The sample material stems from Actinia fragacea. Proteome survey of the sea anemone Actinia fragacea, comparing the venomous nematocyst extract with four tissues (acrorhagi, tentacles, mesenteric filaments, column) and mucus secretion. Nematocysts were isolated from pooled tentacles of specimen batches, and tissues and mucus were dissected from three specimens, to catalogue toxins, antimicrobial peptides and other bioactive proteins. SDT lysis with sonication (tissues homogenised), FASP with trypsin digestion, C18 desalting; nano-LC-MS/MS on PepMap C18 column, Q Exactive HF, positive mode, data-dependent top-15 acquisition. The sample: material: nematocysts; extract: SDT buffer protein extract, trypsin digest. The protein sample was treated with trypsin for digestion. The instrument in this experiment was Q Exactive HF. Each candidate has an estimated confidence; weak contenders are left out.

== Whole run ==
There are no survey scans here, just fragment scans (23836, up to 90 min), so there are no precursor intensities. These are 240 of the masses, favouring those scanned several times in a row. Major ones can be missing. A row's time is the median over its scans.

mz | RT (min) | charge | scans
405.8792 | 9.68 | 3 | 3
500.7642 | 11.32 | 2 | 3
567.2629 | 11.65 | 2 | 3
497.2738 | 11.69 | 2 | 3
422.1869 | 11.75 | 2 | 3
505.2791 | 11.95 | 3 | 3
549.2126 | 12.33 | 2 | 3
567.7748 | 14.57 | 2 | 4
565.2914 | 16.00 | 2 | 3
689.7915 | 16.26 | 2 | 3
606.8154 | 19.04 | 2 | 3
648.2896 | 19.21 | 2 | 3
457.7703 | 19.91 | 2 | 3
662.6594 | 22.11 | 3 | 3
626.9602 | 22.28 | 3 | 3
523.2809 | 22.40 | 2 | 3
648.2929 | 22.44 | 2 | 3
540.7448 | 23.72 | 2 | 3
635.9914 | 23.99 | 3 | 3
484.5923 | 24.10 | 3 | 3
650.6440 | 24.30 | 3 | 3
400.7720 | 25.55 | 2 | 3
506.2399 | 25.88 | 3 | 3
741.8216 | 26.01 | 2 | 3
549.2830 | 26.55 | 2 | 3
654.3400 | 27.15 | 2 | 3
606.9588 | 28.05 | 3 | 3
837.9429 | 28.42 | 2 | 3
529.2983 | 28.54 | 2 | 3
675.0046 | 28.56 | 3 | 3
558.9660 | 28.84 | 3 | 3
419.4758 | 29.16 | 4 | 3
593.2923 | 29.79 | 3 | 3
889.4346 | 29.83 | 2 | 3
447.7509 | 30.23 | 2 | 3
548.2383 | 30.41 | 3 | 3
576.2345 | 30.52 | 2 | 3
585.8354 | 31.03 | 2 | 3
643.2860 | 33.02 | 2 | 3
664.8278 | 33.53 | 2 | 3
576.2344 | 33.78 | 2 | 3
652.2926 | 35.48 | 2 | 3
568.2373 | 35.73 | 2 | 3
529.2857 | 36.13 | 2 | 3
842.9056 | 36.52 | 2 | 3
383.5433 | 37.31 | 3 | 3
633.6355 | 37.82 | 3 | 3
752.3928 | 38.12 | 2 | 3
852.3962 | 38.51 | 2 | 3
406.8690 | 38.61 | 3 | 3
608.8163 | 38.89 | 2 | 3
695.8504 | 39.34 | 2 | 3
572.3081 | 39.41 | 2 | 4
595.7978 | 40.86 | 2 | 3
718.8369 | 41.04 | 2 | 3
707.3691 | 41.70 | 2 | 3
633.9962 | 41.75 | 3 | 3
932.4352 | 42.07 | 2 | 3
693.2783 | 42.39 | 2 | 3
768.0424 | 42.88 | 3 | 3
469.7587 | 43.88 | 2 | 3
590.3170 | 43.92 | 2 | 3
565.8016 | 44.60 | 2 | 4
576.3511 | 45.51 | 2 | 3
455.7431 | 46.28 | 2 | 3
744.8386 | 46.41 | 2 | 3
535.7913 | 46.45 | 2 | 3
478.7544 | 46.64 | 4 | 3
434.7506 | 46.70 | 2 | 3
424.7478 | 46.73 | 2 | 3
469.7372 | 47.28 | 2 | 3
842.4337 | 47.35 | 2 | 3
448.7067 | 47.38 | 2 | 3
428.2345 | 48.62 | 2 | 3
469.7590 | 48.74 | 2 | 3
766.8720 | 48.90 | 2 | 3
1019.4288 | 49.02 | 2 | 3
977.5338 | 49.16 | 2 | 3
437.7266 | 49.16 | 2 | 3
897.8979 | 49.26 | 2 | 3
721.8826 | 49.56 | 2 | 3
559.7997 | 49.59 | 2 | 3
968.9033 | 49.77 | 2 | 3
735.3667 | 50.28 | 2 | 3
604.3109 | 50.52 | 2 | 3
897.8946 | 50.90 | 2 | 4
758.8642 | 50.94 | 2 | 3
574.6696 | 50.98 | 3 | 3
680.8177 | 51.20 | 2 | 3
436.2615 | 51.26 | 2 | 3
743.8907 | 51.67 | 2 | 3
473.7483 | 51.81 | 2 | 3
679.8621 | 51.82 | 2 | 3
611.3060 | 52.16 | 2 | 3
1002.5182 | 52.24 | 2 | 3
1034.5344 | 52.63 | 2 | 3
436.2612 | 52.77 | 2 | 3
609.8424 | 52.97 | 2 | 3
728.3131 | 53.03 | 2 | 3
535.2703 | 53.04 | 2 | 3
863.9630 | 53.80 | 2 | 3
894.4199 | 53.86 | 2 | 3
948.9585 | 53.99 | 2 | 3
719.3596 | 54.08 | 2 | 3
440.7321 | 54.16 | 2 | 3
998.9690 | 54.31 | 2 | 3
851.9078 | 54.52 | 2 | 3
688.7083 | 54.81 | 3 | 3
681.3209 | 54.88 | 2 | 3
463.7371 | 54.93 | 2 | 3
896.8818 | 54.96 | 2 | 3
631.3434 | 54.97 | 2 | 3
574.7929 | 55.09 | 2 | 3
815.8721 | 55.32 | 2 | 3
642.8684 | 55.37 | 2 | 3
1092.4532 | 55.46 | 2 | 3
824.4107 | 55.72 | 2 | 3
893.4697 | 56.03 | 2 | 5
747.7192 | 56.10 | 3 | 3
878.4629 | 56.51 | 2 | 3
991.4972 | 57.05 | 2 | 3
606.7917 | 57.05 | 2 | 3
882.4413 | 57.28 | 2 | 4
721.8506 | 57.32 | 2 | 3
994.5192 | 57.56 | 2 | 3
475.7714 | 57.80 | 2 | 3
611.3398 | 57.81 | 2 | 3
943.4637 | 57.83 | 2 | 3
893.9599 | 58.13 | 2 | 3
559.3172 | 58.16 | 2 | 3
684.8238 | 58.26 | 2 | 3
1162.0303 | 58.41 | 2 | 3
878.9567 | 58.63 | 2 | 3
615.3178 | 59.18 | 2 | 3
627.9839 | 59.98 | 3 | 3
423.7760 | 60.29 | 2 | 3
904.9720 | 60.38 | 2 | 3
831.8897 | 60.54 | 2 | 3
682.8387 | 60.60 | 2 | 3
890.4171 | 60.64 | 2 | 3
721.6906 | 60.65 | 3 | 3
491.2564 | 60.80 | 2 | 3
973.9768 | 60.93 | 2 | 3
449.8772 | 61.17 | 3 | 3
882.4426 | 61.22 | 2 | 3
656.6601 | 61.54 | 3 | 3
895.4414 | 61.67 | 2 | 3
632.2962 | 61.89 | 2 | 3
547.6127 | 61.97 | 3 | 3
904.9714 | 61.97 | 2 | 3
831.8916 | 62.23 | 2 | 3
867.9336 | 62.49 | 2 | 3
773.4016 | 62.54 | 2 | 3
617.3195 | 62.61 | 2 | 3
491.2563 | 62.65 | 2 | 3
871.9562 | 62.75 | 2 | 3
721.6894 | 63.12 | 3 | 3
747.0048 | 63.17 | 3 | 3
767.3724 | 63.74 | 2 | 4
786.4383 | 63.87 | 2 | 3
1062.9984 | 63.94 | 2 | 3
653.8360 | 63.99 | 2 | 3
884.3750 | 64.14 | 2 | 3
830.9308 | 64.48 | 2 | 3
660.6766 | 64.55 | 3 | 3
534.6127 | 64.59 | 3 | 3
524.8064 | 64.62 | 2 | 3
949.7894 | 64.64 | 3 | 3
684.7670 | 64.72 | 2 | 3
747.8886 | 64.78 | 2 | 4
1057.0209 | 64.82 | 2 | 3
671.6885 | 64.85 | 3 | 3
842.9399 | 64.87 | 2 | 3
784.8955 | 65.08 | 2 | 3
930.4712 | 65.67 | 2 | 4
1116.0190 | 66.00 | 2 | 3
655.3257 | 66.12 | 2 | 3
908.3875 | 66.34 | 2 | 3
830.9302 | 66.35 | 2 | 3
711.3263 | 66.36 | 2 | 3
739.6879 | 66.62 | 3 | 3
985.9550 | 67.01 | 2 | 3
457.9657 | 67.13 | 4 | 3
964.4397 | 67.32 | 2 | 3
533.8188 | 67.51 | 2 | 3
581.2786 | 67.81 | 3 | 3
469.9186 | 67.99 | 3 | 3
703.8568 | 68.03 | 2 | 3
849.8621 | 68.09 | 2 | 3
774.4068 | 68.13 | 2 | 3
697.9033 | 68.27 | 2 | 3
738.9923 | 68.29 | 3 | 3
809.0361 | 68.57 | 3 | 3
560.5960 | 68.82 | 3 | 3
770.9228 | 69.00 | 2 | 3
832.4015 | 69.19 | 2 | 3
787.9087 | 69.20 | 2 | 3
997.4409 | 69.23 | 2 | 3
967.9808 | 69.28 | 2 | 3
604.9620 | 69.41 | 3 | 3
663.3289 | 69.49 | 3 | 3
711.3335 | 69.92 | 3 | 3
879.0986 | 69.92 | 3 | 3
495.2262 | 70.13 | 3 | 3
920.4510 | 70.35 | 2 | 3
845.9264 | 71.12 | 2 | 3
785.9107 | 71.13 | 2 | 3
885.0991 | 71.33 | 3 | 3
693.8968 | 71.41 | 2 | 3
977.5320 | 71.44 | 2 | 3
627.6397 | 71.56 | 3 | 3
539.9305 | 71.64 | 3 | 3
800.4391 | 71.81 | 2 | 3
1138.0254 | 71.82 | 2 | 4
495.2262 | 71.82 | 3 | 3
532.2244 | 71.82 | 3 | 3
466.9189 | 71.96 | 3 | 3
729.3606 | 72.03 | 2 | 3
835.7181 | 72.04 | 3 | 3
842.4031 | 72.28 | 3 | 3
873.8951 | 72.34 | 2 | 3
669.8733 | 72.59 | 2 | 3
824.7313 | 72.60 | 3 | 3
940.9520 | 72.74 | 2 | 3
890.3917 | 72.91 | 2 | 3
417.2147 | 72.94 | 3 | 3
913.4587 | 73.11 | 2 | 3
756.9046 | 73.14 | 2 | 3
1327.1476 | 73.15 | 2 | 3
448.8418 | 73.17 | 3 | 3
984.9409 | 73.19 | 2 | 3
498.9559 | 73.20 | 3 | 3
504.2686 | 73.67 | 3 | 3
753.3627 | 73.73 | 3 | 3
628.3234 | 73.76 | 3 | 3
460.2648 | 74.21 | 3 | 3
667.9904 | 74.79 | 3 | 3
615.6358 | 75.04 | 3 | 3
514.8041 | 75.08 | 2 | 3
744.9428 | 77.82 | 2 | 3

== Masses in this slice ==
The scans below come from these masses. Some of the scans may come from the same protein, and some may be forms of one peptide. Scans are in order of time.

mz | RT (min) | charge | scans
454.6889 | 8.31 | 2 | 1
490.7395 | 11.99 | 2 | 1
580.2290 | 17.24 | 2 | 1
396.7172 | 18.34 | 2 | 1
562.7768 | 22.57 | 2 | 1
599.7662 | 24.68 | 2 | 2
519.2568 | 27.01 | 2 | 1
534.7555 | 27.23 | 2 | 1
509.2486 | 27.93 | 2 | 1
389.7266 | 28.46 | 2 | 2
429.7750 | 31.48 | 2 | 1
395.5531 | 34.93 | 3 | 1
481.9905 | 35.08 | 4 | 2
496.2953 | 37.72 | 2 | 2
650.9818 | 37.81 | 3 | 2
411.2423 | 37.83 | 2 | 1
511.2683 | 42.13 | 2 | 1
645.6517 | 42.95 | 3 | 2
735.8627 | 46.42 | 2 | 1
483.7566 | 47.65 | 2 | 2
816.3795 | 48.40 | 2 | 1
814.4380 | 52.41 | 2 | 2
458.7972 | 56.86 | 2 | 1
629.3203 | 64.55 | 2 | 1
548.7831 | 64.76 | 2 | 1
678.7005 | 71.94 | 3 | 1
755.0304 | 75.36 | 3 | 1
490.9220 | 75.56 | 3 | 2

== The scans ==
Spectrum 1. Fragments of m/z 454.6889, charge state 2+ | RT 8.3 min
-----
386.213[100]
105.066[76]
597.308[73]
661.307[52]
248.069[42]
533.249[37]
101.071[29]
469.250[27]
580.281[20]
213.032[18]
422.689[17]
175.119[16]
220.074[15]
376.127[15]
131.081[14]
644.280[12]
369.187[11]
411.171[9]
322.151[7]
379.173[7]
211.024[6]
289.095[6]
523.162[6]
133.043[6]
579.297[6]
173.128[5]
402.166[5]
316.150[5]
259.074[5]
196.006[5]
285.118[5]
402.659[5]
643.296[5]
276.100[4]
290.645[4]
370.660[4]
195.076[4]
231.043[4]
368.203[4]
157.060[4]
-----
Proposed sequence: SC(+57.02)QM(+15.99)PNR
Confidence: firm
Peak assignments:
175.12: y1 +R
386.21: y3 +PN
533.25: y4 +M(+15.99)
661.31: y5 +Q
411.17: y6(2+) +C(+57.02)
248.07: b2 +SC(+57.02)
376.13: b3 +Q
523.16: b4 +M(+15.99)
368.20: y3-H2O
369.19: y3-NH3
469.25: y4-CH4SO
597.31: y5-CH4SO
644.28: y5-NH3
379.17: y6-CH4SO(2+)
402.66: y6-NH3(2+)
220.07: a2
422.69: precursor-CH4SO(2+)
276.10: int. QM(+15.99)
289.10: int. C(+57.02)Q
101.07: immonium Q
133.04: immonium C(cam)

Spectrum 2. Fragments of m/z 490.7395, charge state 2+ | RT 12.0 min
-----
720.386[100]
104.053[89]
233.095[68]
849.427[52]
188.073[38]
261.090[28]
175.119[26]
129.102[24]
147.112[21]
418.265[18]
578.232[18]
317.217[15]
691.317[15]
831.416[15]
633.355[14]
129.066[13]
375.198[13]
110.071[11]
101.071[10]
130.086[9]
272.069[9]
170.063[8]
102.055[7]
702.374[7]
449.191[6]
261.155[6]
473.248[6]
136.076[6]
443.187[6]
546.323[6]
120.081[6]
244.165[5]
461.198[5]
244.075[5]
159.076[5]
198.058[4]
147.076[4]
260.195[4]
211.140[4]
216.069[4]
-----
Proposed sequence: MESSQTGIK
Confidence: firm
Peak assignments:
147.11: y1 +K
260.20: y2 +I
317.22: y3 +G
418.27: y4 +T
546.32: y5 +Q
633.36: y6 +S
720.39: y7 +S
849.43: y8 +E
261.09: b2 +ME
129.10: y1-H2O
130.09: y1-NH3
702.37: y7-H2O
831.42: y8-H2O
233.10: a2
159.08: int. TG
101.07: immonium Q
102.06: immonium E
104.05: immonium M

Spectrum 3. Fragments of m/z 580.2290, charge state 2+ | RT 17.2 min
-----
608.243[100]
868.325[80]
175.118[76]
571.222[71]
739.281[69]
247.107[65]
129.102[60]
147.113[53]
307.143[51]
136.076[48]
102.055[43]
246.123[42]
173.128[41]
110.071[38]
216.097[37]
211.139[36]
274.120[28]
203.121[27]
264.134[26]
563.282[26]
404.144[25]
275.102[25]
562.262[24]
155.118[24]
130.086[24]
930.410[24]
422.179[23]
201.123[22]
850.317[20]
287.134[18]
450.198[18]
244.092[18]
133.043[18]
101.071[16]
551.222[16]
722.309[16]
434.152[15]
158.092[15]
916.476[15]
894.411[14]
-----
Proposed sequence: QYEMGEC(+57.02)SR
Confidence: firm
Peak assignments:
175.12: y1 +R
422.18: y3 +C(+57.02)S
551.22: y4 +E
608.24: y5 +G
739.28: y6 +M
868.33: y7 +E
158.09: y1-NH3
850.32: y7-H2O
274.12: b2-H2O
275.10: b2-NH3
404.14: b3-NH3
101.07: a1
264.13: a2
571.22: precursor-H2O(2+)
102.06: immonium E
133.04: immonium C(cam)
136.08: immonium Y

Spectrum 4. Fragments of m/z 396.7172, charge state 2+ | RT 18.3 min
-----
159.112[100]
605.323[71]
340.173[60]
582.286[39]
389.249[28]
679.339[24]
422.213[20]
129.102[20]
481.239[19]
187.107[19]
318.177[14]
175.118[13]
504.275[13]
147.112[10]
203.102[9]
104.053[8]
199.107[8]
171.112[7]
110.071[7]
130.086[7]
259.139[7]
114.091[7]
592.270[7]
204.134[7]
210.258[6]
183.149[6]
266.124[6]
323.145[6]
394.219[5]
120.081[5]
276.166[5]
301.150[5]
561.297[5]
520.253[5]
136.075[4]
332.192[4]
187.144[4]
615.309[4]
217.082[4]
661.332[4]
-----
Proposed sequence: LPTYNGK
Confidence: firm
Peak assignments:
147.11: y1 +K
204.13: y2 +G
318.18: y3 +N
481.24: y4 +Y
582.29: y5 +T
679.34: y6 +P
340.17: y6(2+)
129.10: y1-H2O
130.09: y1-NH3
187.11: y2-NH3
301.15: y3-NH3
661.33: y6-H2O
183.15: a2
136.08: immonium Y

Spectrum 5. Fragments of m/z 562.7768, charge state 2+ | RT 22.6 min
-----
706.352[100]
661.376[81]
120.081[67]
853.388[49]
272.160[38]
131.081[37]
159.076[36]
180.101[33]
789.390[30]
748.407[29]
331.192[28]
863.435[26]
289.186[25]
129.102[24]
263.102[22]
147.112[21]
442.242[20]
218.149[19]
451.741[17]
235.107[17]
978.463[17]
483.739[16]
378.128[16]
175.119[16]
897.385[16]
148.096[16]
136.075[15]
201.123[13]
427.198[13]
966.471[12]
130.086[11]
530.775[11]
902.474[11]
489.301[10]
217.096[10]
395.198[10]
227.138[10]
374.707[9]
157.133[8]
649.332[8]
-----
Proposed sequence: SALM(+15.99)GC(+57.02)SIAAK
Confidence: firm
Peak assignments:
147.11: y1 +K
218.15: y2 +A
289.19: y3 +A
489.30: y5 +SI
649.33: y6 +C(+57.02)
706.35: y7 +G
853.39: y8 +M(+15.99)
427.20: y8(2+)
966.47: y9 +L
483.74: y9(2+)
159.08: b2 +SA
272.16: b3 +L
129.10: y1-H2O
130.09: y1-NH3
201.12: y2-NH3
789.39: y8-CH4SO
395.20: y8-CH4SO(2+)
902.47: y9-CH4SO
451.74: y9-CH4SO(2+)
131.08: a2
530.78: precursor-CH4SO(2+)

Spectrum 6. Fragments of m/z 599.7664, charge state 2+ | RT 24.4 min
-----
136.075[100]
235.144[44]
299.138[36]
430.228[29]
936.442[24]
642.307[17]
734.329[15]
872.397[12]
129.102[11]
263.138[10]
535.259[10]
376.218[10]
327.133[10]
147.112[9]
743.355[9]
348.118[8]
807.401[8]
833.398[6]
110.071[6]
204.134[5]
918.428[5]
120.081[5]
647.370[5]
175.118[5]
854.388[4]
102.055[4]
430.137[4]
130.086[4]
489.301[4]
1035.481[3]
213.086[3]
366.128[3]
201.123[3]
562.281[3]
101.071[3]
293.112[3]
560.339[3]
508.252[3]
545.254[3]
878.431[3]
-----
Proposed sequence: YYETPDPEGK
Confidence: firm
Peak assignments:
147.11: y1 +K
204.13: y2 +G
430.23: y4 +PE
545.25: y5 +D
642.31: y6 +P
743.36: y7 +T
872.40: y8 +E
327.13: b2 +YY
129.10: y1-H2O
130.09: y1-NH3
854.39: y8-H2O
299.14: a2
213.09: int. PD
293.11: int. YE
102.06: immonium E
136.08: immonium Y
Likely co-fragmented peptide: YVEC(+57.02)SALTQK [z=2] - b2 263.14, y3 376.22, y4 489.30, y5 560.34, y6 647.37, y7 807.40, y8 936.44

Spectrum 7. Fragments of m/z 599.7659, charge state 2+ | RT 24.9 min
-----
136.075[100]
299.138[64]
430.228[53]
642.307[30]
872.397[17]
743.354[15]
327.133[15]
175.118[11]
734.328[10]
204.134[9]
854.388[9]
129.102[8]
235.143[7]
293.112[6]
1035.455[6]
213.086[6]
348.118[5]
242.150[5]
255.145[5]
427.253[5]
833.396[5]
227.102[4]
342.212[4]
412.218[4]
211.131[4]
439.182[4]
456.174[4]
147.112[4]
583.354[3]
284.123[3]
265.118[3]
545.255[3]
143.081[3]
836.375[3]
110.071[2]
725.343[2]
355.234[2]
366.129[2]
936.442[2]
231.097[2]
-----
The same precursor as scan 6. The peaks in common include that scan's b2, y1, y2, y4, y5, y6, y7 and y8.
Proposed sequence: YYETPDPEGK
Confidence: firm
Peak assignments:
147.11: y1 +K
204.13: y2 +G
430.23: y4 +PE
545.26: y5 +D
642.31: y6 +P
743.35: y7 +T
872.40: y8 +E
1035.46: y9 +Y
327.13: b2 +YY
456.17: b3 +E
129.10: y1-H2O
412.22: y4-H2O
725.34: y7-H2O
854.39: y8-H2O
299.14: a2
213.09: int. PD
227.10: int. PE
231.10: int. ET
265.12: int. YE-CO
284.12: int. PEG
293.11: int. YE
439.18: int. PDPE
136.08: immonium Y

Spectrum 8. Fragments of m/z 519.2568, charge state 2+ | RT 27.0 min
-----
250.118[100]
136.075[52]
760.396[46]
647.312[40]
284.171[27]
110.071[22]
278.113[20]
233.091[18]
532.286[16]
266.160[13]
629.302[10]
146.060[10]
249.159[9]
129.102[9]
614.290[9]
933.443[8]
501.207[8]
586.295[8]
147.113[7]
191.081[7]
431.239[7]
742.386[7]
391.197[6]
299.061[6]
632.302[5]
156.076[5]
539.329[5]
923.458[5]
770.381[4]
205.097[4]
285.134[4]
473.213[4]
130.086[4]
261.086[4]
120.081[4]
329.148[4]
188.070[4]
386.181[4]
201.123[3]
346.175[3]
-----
Proposed sequence: NYIDTFHK
Confidence: firm
Peak assignments:
147.11: y1 +K
284.17: y2 +H
431.24: y3 +F
532.29: y4 +T
647.31: y5 +D
760.40: y6 +I
923.46: y7 +Y
278.11: b2 +NY
391.20: b3 +I
129.10: y1-H2O
130.09: y1-NH3
266.16: y2-H2O
629.30: y5-H2O
742.39: y6-H2O
261.09: b2-NH3
250.12: a2
285.13: int. FH
386.18: int. TFH
501.21: int. DTFH
110.07: immonium H
120.08: immonium F
136.08: immonium Y

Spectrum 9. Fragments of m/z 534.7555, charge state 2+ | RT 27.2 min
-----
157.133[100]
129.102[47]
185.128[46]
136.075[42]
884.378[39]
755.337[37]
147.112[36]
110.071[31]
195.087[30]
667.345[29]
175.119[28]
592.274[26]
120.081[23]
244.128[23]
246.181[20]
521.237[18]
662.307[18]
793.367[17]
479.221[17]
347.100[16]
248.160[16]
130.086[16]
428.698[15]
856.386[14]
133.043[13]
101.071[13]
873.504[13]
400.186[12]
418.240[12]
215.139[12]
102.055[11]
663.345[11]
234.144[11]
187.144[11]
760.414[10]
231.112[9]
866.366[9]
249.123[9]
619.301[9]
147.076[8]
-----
Proposed sequence: ALEYAC(+57.02)DVK
Confidence: firm
Peak assignments:
147.11: y1 +K
246.18: y2 +V
521.24: y4 +C(+57.02)D
592.27: y5 +A
755.34: y6 +Y
884.38: y7 +E
185.13: b2 +AL
129.10: y1-H2O
130.09: y1-NH3
866.37: y7-H2O
157.13: a2
347.10: int. AC(+57.02)D
102.06: immonium E
133.04: immonium C(cam)
136.08: immonium Y

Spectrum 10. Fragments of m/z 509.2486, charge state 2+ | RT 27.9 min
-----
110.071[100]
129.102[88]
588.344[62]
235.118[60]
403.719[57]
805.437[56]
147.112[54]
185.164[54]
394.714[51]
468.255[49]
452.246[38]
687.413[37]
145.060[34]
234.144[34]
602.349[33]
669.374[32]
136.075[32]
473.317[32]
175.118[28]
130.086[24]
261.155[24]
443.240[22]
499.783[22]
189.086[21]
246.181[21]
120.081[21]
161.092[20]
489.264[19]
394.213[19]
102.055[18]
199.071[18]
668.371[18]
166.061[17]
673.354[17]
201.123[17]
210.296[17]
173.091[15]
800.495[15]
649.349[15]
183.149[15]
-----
Proposed sequence: SGAEYSYLK
Confidence: good
Peak assignments:
147.11: y1 +K
673.35: y5
145.06: b2 +SG
129.10: y1-H2O
130.09: y1-NH3
102.06: immonium E
136.08: immonium Y

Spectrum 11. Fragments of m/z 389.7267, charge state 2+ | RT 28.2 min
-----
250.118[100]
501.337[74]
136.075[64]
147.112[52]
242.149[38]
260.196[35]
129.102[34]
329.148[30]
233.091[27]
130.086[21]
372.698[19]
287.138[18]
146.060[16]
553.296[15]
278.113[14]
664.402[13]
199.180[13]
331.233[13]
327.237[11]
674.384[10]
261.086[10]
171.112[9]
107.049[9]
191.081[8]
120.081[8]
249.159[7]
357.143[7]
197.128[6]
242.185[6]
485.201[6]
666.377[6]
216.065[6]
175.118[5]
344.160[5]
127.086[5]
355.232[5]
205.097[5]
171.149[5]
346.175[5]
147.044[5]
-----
Proposed sequence: NYIGALK
Confidence: good
Peak assignments:
147.11: y1 +K
260.20: y2 +L
331.23: y3 +A
501.34: y5 +IG
664.40: y6 +Y
278.11: b2 +NY
129.10: y1-H2O
130.09: y1-NH3
242.19: y2-H2O
261.09: b2-NH3
250.12: a2
171.11: int. IG
242.15: int. IGA
355.23: int. IGAL
136.08: immonium Y

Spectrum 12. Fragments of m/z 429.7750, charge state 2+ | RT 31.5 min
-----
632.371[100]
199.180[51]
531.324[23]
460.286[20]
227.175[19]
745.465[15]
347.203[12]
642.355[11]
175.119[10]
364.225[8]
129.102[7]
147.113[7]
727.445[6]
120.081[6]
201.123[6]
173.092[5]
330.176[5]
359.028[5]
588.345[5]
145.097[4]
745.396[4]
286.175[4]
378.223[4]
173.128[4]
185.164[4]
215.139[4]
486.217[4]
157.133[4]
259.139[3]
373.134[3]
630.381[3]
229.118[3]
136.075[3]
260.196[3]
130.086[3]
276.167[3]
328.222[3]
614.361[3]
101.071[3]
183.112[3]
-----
Proposed sequence: ILTAIATR
Confidence: firm
Peak assignments:
175.12: y1 +R
276.17: y2 +T
347.20: y3 +A
460.29: y4 +I
531.32: y5 +A
632.37: y6 +T
227.18: b2 +IL
328.22: b3 +T
259.14: y2-NH3
330.18: y3-NH3
614.36: y6-H2O
727.45: y7-H2O
364.23: y7-H2O(2+)
199.18: a2
145.10: int. TA-CO
173.09: int. TA
215.14: int. LT
286.18: int. LTA

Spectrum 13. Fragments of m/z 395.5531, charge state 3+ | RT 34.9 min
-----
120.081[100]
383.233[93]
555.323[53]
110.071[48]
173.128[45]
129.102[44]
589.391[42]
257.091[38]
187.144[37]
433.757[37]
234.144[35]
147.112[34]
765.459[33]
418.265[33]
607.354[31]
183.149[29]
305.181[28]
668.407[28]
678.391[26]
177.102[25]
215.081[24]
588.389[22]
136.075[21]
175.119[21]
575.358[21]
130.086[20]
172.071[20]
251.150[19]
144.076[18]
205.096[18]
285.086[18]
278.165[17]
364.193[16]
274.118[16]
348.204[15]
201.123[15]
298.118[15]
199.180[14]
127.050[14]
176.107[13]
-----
Proposed sequence: NGFTPLHIASK
Confidence: firm
Peak assignments:
147.11: y1 +K
234.14: y2 +S
305.18: y3 +A
418.27: y4 +I
555.32: y5 +H
278.17: y5(2+)
668.41: y6 +L
765.46: y7 +P
383.23: y7(2+)
433.76: y8(2+) +T
172.07: b2 +NG
129.10: y1-H2O
130.09: y1-NH3
201.12: y4-NH3(2+)
144.08: a2
177.10: int. GF-CO
205.10: int. GF
251.15: int. LH
348.20: int. PLH
110.07: immonium H
120.08: immonium F

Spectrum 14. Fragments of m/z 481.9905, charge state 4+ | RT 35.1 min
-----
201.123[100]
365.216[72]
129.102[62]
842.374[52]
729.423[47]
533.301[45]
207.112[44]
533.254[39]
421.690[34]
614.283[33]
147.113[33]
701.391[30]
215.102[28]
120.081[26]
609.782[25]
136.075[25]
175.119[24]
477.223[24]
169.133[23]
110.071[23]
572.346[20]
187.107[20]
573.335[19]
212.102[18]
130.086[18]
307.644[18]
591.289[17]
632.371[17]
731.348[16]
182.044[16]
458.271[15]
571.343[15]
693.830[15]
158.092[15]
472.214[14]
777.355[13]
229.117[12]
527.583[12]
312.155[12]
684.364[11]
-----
Proposed sequence: VDIPNKDSLTPMHC(+57.02)AAR
Confidence: firm
Peak assignments:
175.12: y1 +R
477.22: y4 +C(+57.02)AA
614.28: y5 +H
307.64: y5(2+)
842.37: y7 +PM
421.69: y7(2+)
472.21: y8(2+) +T
693.83: y12(2+)
533.25: y14(3+) +PN
215.10: b2 +VD
158.09: y1-NH3
187.11: a2
110.07: immonium H

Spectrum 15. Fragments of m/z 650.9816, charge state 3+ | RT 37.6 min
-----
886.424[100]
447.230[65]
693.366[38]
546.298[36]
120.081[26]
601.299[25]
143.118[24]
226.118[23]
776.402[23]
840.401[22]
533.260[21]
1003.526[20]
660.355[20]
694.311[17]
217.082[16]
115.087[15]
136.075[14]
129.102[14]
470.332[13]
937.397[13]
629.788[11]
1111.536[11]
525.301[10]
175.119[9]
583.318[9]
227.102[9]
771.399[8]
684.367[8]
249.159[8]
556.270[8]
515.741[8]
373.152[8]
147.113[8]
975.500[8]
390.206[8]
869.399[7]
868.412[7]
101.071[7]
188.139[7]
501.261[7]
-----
Proposed sequence: RPSE(+14.02)LSSDPQM(+15.99)FVGGASR
Confidence: speculative
Next best: R(+14.02)PSELSSDPQM(+15.99)FVGGASR - speculative; RPSELSSD(+14.02)PQM(+15.99)FVGGASR - speculative
The fragments leave the site open.
Peak assignments (first sequence):
175.12: y1 +R
390.21: y4 +GAS
447.23: y5 +G
546.30: y6 +V
693.37: y7 +F
840.40: y8 +M(+15.99)
533.26: y10(2+) +PQ
684.37: b6
771.40: b7 +S
886.42: b8 +D
1111.54: b10 +PQ
556.27: b10(2+)
629.79: b11(2+) +M(+15.99)
776.40: y8-CH4SO
501.26: y10-CH4SO(2+)
868.41: b8-H2O
869.40: b8-NH3
694.31: b12-H2O(2+)
226.12: int. PQ
373.15: int. PQM(+15.99)
101.07: immonium Q
120.08: immonium F

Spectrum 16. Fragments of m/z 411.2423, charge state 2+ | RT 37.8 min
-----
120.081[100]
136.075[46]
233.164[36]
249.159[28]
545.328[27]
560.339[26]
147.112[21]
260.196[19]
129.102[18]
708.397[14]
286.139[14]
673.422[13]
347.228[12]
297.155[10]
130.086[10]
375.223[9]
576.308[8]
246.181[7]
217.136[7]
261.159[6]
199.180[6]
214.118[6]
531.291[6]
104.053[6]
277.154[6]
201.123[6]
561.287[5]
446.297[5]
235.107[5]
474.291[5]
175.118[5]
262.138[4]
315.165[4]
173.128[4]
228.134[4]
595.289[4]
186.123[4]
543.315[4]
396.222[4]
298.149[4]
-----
Proposed sequence: unassigned

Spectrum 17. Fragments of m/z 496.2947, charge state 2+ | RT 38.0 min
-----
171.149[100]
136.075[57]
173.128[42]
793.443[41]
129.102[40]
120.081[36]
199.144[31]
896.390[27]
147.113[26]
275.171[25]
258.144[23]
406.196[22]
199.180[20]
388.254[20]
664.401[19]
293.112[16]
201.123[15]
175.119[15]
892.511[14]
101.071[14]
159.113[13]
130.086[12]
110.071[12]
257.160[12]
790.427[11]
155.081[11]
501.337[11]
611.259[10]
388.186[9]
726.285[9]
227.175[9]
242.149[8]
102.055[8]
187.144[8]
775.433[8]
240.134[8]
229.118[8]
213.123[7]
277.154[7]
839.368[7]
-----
Proposed sequence: VVEYLIQK
Confidence: firm
Peak assignments:
147.11: y1 +K
275.17: y2 +Q
388.25: y3 +I
501.34: y4 +L
664.40: y5 +Y
793.44: y6 +E
892.51: y7 +V
199.14: b2 +VV
129.10: y1-H2O
130.09: y1-NH3
257.16: y2-H2O
258.14: y2-NH3
775.43: y6-H2O
171.15: a2
199.18: int. LI-CO
201.12: int. VE-CO
227.18: int. LI
229.12: int. VE
242.15: int. IQ
277.15: int. YL
293.11: int. EY
388.19: int. EYL-H2O
406.20: int. EYL
101.07: immonium Q
102.06: immonium E
136.08: immonium Y

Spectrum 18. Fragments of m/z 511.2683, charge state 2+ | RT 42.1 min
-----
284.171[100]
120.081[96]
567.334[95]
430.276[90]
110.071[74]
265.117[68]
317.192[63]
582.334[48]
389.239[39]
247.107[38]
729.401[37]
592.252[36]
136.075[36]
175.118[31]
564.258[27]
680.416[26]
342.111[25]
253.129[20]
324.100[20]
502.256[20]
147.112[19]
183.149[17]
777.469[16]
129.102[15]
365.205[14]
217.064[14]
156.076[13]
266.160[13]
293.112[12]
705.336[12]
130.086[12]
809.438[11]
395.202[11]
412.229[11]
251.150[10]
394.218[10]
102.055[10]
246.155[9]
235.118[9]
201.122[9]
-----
Proposed sequence: C(+39.99)TPLHIAAR
Confidence: fair
Peak assignments:
175.12: y1 +R
246.16: y2 +A
317.19: y3 +A
430.28: y4 +I
567.33: y5 +H
284.17: y5(2+)
680.42: y6 +L
777.47: y7 +P
389.24: y7(2+)
342.11: b3 +C(+39.99)TP
592.25: b5 +LH
705.34: b6 +I
324.10: b3-H2O
217.06: a2
564.26: a5
502.26: precursor-H2O(2+)
251.15: int. LH
110.07: immonium H

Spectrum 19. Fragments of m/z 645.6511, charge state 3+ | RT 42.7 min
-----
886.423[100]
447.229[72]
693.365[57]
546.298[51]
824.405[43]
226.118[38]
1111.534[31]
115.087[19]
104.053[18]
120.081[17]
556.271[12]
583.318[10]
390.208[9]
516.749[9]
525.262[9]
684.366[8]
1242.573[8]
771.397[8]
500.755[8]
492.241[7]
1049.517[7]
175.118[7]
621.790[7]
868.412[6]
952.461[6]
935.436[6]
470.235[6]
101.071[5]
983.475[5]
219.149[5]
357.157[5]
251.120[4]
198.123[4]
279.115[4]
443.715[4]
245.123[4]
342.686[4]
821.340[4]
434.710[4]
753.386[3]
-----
Proposed sequence: unassigned

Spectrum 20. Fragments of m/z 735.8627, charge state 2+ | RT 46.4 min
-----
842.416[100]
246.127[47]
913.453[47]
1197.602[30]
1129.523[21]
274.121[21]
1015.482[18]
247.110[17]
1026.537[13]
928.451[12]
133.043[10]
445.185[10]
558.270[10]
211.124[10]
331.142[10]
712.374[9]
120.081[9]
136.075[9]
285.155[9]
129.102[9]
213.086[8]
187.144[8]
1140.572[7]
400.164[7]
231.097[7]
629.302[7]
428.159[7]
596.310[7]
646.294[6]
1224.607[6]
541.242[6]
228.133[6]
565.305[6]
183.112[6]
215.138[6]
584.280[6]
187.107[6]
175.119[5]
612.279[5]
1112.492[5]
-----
Proposed sequence: C(+57.02)LGNLAPVNREPM
Confidence: firm
Peak assignments:
247.11: y2 +PM
646.29: y5 +NRE
842.42: y7 +PV
913.45: y8 +A
1026.54: y9 +L
1140.57: y10 +N
1197.60: y11 +G
274.12: b2 +C(+57.02)L
331.14: b3 +G
445.19: b4 +N
558.27: b5 +L
629.30: b6 +A
1224.61: b11
428.16: b4-NH3
541.24: b5-NH3
612.28: b6-NH3
133.04: a1
246.13: a2
228.13: int. NL
285.16: int. LGN
596.31: int. PVNRE

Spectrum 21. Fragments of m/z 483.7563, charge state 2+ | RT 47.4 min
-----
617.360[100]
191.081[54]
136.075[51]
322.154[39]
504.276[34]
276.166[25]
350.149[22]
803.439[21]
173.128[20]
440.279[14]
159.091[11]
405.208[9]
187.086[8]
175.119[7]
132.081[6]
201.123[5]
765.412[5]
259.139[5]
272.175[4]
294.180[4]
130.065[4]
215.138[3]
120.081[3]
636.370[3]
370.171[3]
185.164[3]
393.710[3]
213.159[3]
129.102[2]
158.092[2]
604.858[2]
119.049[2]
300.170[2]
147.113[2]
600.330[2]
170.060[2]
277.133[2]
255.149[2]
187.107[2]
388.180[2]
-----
Proposed sequence: YWLVETR
Confidence: firm
Peak assignments:
175.12: y1 +R
276.17: y2 +T
405.21: y3 +E
504.28: y4 +V
617.36: y5 +L
803.44: y6 +W
350.15: b2 +YW
158.09: y1-NH3
259.14: y2-NH3
388.18: y3-NH3
600.33: y5-NH3
393.71: y6-NH3(2+)
322.15: a2
185.16: int. LV-CO
213.16: int. LV
272.18: int. WL-CO
300.17: int. WL
136.08: immonium Y
159.09: immonium W

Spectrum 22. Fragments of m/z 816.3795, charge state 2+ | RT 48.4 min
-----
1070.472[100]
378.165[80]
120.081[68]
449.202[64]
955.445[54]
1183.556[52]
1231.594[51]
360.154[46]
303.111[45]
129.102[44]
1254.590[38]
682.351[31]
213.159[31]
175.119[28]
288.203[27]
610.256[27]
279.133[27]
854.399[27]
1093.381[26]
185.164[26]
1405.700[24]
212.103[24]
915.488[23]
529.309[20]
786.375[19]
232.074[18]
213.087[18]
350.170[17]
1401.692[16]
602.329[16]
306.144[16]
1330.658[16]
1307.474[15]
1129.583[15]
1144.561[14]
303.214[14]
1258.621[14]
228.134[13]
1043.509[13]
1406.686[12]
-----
Proposed sequence: (+42.01)-TSFAIDTGDSYEKR
Confidence: firm
Peak assignments:
175.12: y1 +R
303.21: y2 +K
682.35: y5 +SYE
854.40: y7 +GD
955.45: y8 +T
1070.47: y9 +D
1183.56: y10 +I
1254.59: y11 +A
378.17: b3 +(+42.01)-TSF
449.20: b4 +A
213.09: b2-H2O
360.15: b3-H2O
350.17: a3
306.14: int. SFA
120.08: immonium F

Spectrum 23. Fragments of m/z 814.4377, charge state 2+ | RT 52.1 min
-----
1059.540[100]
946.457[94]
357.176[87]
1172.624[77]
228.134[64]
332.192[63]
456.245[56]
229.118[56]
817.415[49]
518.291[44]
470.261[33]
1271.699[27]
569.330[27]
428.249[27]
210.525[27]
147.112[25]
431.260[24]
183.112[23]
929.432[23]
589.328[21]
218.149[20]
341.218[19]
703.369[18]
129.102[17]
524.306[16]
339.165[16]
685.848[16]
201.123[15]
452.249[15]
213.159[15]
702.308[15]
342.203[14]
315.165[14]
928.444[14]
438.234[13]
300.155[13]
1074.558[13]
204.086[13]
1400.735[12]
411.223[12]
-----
Proposed sequence: GAVEVLLENNASVNAK
Confidence: firm
Peak assignments:
147.11: y1 +K
218.15: y2 +A
332.19: y3 +N
431.26: y4 +V
518.29: y5 +S
589.33: y6 +A
703.37: y7 +N
817.42: y8 +N
946.46: y9 +E
1059.54: y10 +L
1172.62: y11 +L
1271.70: y12 +V
1400.74: y13 +E
228.13: b3 +GAV
357.18: b4 +E
456.25: b5 +V
569.33: b6 +L
129.10: y1-H2O
201.12: y2-NH3
315.17: y3-NH3
928.44: y9-H2O
929.43: y9-NH3
339.17: b4-H2O
438.23: b5-H2O
428.25: a5
213.16: int. VL
229.12: int. VE
300.16: int. AVE
342.20: int. EVL
470.26: int. LLEN

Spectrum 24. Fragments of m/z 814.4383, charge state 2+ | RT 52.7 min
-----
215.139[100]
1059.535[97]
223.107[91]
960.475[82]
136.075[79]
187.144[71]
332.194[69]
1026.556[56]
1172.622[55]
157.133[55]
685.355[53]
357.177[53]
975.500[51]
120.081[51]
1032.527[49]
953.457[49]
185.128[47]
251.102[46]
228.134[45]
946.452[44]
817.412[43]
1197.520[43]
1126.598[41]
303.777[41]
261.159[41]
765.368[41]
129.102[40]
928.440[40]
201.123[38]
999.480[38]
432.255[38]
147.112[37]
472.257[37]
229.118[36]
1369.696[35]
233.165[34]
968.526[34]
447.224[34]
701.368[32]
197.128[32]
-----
The same precursor as scan 23. The peaks in common include that scan's b3, b4, y1, y3, y8, y9, y10 and y11.
Proposed sequence: GAVEVLLENNASVNAK
Confidence: firm
Peak assignments:
147.11: y1 +K
332.19: y3 +NA
817.41: y8
946.45: y9 +E
1059.54: y10 +L
1172.62: y11 +L
228.13: b3 +GAV
357.18: b4 +E
129.10: y1-H2O
201.12: y2-NH3
685.36: y7-H2O
928.44: y9-H2O
Likely co-fragmented peptide: SYGEGTGPIWM(+15.99)SGLR [z=2] - b2 251.10, y4 432.26, y6 765.37, y8 975.50, y9 1032.53

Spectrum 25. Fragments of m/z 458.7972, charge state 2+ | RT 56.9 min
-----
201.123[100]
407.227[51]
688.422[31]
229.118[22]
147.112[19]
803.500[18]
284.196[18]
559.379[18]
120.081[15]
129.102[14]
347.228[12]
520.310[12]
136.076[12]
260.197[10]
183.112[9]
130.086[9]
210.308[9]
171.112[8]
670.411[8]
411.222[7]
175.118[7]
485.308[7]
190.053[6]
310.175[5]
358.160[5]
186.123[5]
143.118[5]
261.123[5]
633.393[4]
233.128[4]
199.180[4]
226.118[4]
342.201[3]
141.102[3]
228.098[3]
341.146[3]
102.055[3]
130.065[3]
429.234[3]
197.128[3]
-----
Proposed sequence: IGLIIPYK
Confidence: firm
Peak assignments:
147.11: y1 +K
310.18: y2 +Y
407.23: y3 +P
520.31: y4 +I
633.39: y5 +I
803.50: y7 +GL
171.11: b2 +IG
284.20: b3 +L
129.10: y1-H2O
130.09: y1-NH3
143.12: a2
136.08: immonium Y

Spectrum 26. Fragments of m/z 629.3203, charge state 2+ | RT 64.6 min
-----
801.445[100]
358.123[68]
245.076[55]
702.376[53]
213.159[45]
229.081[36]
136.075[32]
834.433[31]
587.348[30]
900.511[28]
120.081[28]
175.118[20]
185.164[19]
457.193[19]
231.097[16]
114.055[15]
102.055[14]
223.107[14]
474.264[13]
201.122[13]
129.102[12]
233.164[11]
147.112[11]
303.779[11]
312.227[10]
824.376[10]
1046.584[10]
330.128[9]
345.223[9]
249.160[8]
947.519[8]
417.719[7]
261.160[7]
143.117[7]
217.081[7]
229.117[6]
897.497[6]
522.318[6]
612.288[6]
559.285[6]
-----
Proposed sequence: (+42.01)-ADEVVDIEVAR
Confidence: firm
Peak assignments:
175.12: y1 +R
345.22: y3 +VA
474.26: y4 +E
587.35: y5 +I
702.38: y6 +D
801.45: y7 +V
900.51: y8 +V
114.06: b1 +(+42.01)-A
229.08: b2 +D
358.12: b3 +E
457.19: b4 +V
330.13: a3
201.12: int. EV-CO
217.08: int. DE-CO
229.12: int. EV
245.08: int. DE
102.06: immonium E

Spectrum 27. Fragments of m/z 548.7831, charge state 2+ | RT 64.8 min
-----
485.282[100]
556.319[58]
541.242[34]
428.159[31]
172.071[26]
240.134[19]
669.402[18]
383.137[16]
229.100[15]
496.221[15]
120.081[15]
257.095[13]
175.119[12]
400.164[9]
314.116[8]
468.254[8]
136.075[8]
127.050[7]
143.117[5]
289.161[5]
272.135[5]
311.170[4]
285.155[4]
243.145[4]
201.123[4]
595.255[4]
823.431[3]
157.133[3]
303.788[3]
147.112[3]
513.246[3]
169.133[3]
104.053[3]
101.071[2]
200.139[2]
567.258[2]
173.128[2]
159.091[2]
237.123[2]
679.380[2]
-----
Proposed sequence: C(+39.99)LGNLAPVNR
Confidence: fair
Peak assignments:
175.12: y1 +R
289.16: y2 +N
485.28: y4 +PV
556.32: y5 +A
669.40: y6 +L
257.10: b2 +C(+39.99)L
314.12: b3 +G
428.16: b4 +N
541.24: b5 +L
272.14: y2-NH3
468.25: y4-NH3
595.26: b6-NH3
229.10: a2
400.16: a4
513.25: a5
172.07: int. GN
285.16: int. LGN
311.17: int. PVN

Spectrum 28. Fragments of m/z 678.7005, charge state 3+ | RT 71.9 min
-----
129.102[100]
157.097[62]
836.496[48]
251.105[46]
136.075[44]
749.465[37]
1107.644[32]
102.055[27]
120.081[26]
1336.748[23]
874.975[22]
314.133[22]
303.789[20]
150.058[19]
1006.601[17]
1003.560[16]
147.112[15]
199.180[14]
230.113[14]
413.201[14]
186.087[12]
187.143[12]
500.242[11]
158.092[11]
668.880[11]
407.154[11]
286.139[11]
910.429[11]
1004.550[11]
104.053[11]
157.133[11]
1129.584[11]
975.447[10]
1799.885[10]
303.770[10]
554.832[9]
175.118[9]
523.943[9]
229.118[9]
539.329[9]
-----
Proposed sequence: GVEPDTVTQTGISPLHLAAK
Confidence: good
Peak assignments:
147.11: y1 +K
539.33: y5
749.47: y7 +PL
836.50: y8 +S
1006.60: y10 +GI
1107.64: y11 +T
1336.75: y13 +TQ
668.88: y13(2+)
874.98: y17(2+)
157.10: b2 +GV
286.14: b3 +E
129.10: a2
229.12: int. VE
230.11: int. TQ
314.13: int. PDT
413.20: int. PDTV
102.06: immonium E

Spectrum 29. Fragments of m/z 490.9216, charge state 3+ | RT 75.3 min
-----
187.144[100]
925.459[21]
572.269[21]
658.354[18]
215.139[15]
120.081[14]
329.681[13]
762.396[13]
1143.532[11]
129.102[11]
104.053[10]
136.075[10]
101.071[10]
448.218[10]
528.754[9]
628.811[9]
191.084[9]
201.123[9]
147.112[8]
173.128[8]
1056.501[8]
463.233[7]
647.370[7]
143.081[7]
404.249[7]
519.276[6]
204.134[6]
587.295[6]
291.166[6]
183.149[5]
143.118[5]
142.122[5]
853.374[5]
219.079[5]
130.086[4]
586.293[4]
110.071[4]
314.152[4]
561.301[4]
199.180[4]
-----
Proposed sequence: unidentified

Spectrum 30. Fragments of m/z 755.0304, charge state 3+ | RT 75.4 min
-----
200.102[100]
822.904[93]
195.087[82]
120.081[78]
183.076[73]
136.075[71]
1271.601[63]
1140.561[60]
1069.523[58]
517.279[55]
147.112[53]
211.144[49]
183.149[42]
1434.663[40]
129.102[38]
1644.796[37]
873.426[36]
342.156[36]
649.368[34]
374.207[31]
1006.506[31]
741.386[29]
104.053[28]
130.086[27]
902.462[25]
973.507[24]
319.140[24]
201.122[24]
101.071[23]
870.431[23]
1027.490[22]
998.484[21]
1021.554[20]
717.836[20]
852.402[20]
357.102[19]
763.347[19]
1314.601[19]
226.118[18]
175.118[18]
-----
Proposed sequence: AQNGFTPLYMAAQEGHSDVVK
Confidence: firm
Peak assignments:
147.11: y1 +K
741.39: y7
870.43: y8 +E
998.48: y9 +Q
1069.52: y10 +A
1140.56: y11 +A
1271.60: y12 +M
1434.66: y13 +Y
717.84: y13(2+)
1644.80: y15 +PL
822.90: y15(2+)
873.43: y16(2+) +T
200.10: b2 +AQ
129.10: y1-H2O
130.09: y1-NH3
183.08: b2-NH3
183.15: int. PL-CO
195.09: int. GH
211.14: int. PL
319.14: int. NGF
374.21: int. PLY
101.07: immonium Q
104.05: immonium M
120.08: immonium F
136.08: immonium Y

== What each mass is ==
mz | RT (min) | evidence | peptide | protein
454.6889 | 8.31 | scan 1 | SC(+57.02)QM(+15.99)PNR | Ankyrin-3-like (A0A6P8H994)
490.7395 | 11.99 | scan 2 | MESSQTGIK | Ankyrin-3-like (A0A6P8H994)
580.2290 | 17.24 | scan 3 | QYEMGEC(+57.02)SR | Splicing factor U2AF 26 kDa subunit-like isoform X2 (A0A6P8IC39)
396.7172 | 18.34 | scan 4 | LPTYNGK | Calpain-B-like isoform X1 (A0A6P8HTG6)
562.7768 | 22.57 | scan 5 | SALM(+15.99)GC(+57.02)SIAAK | Calpain-B-like isoform X1 (A0A6P8HTG6)
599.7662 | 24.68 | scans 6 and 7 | YYETPDPEGK | Ankyrin-3-like (A0A6P8H994)
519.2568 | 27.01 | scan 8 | NYIDTFHK | Calpain-B-like isoform X1 (A0A6P8HTG6)
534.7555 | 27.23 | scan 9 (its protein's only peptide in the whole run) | ALEYAC(+57.02)DVK | Phospholysine phosphohistidine inorganic pyrophosphate phosphatase (A0A6P8ISJ0) (rests on one peptide)
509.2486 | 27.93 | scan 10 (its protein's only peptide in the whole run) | SGAEYSYLK | b(0,+)-type amino acid transporter 1 (A0A6P8J3L0) (rests on one peptide)
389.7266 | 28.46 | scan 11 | NYIGALK | Calpain-B-like isoform X1 (A0A6P8HTG6)
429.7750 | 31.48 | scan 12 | ILTAIATR | Calpain-B-like isoform X1 (A0A6P8HTG6)
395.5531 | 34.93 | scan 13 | NGFTPLHIASK | Ankyrin-3-like (A0A6P8H994)
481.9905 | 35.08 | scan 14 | VDIPNKDSLTPMHC(+57.02)AAR | Ankyrin-3-like (A0A6P8H994)
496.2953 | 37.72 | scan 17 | VVEYLIQK | Ankyrin-3-like (A0A6P8H994)
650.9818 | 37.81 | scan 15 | RPSE(+14.02)LSSDPQM(+15.99)FVGGASR (only a guess) | Calpain-B-like isoform X1 (A0A6P8HTG6), if the peptide is right
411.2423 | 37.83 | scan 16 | unassigned | -
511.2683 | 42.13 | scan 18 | C(+39.99)TPLHIAAR (uncertain) | Ankyrin-3-like (A0A6P8H994), if the peptide is right
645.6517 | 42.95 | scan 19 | unassigned | -
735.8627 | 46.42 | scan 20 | C(+57.02)LGNLAPVNREPM | Ankyrin-3-like (A0A6P8H994)
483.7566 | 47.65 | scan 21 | YWLVETR | Ankyrin-3-like (A0A6P8H994)
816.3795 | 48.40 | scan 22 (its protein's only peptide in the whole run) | (+42.01)-TSFAIDTGDSYEKR | Histamine N-methyltransferase-like (A0A6P8H567) (rests on one peptide)
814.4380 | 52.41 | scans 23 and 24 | GAVEVLLENNASVNAK | Ankyrin-3-like (A0A6P8H994)
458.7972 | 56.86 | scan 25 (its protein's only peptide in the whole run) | IGLIIPYK | Guanylate cyclase (A0A6P8HUJ0) (rests on one peptide)
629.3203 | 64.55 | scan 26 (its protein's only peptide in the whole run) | (+42.01)-ADEVVDIEVAR | ER membrane protein complex subunit 2 (A0A6P8IIZ3) (rests on one peptide)
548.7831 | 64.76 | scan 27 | C(+39.99)LGNLAPVNR (uncertain) | Ankyrin-3-like (A0A6P8H994), if the peptide is right
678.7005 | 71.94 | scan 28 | GVEPDTVTQTGISPLHLAAK | Ankyrin-3-like (A0A6P8H994)
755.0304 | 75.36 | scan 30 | AQNGFTPLYMAAQEGHSDVVK | Ankyrin-3-like (A0A6P8H994)
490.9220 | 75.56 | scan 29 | unassigned | -

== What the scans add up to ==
- Scans 1, 2, 6, 7, 13, 14, 17, 20, 21, 23, 24, 28 and 30: 11 peptides of Ankyrin-3-like (LOC116290152, A0A6P8H994, Actinia tenebrosa). These scans cover residues 92-128, 264-280, 286-293, 557-566, 600-610, 624-643, 969-977, 984-990, 1248-1254 and 1335-1347 of its 1627 residues. Scans 18 and 27 may belong here too.
- Scans 4, 5, 8, 11 and 12: 5 peptides of Calpain-B-like isoform X1 (LOC116292719, A0A6P8HTG6, Actinia tenebrosa). These scans cover residues 103-109, 127-133, 204-214, 350-357 and 614-621 of its 671 residues. Scan 15 may belong here too.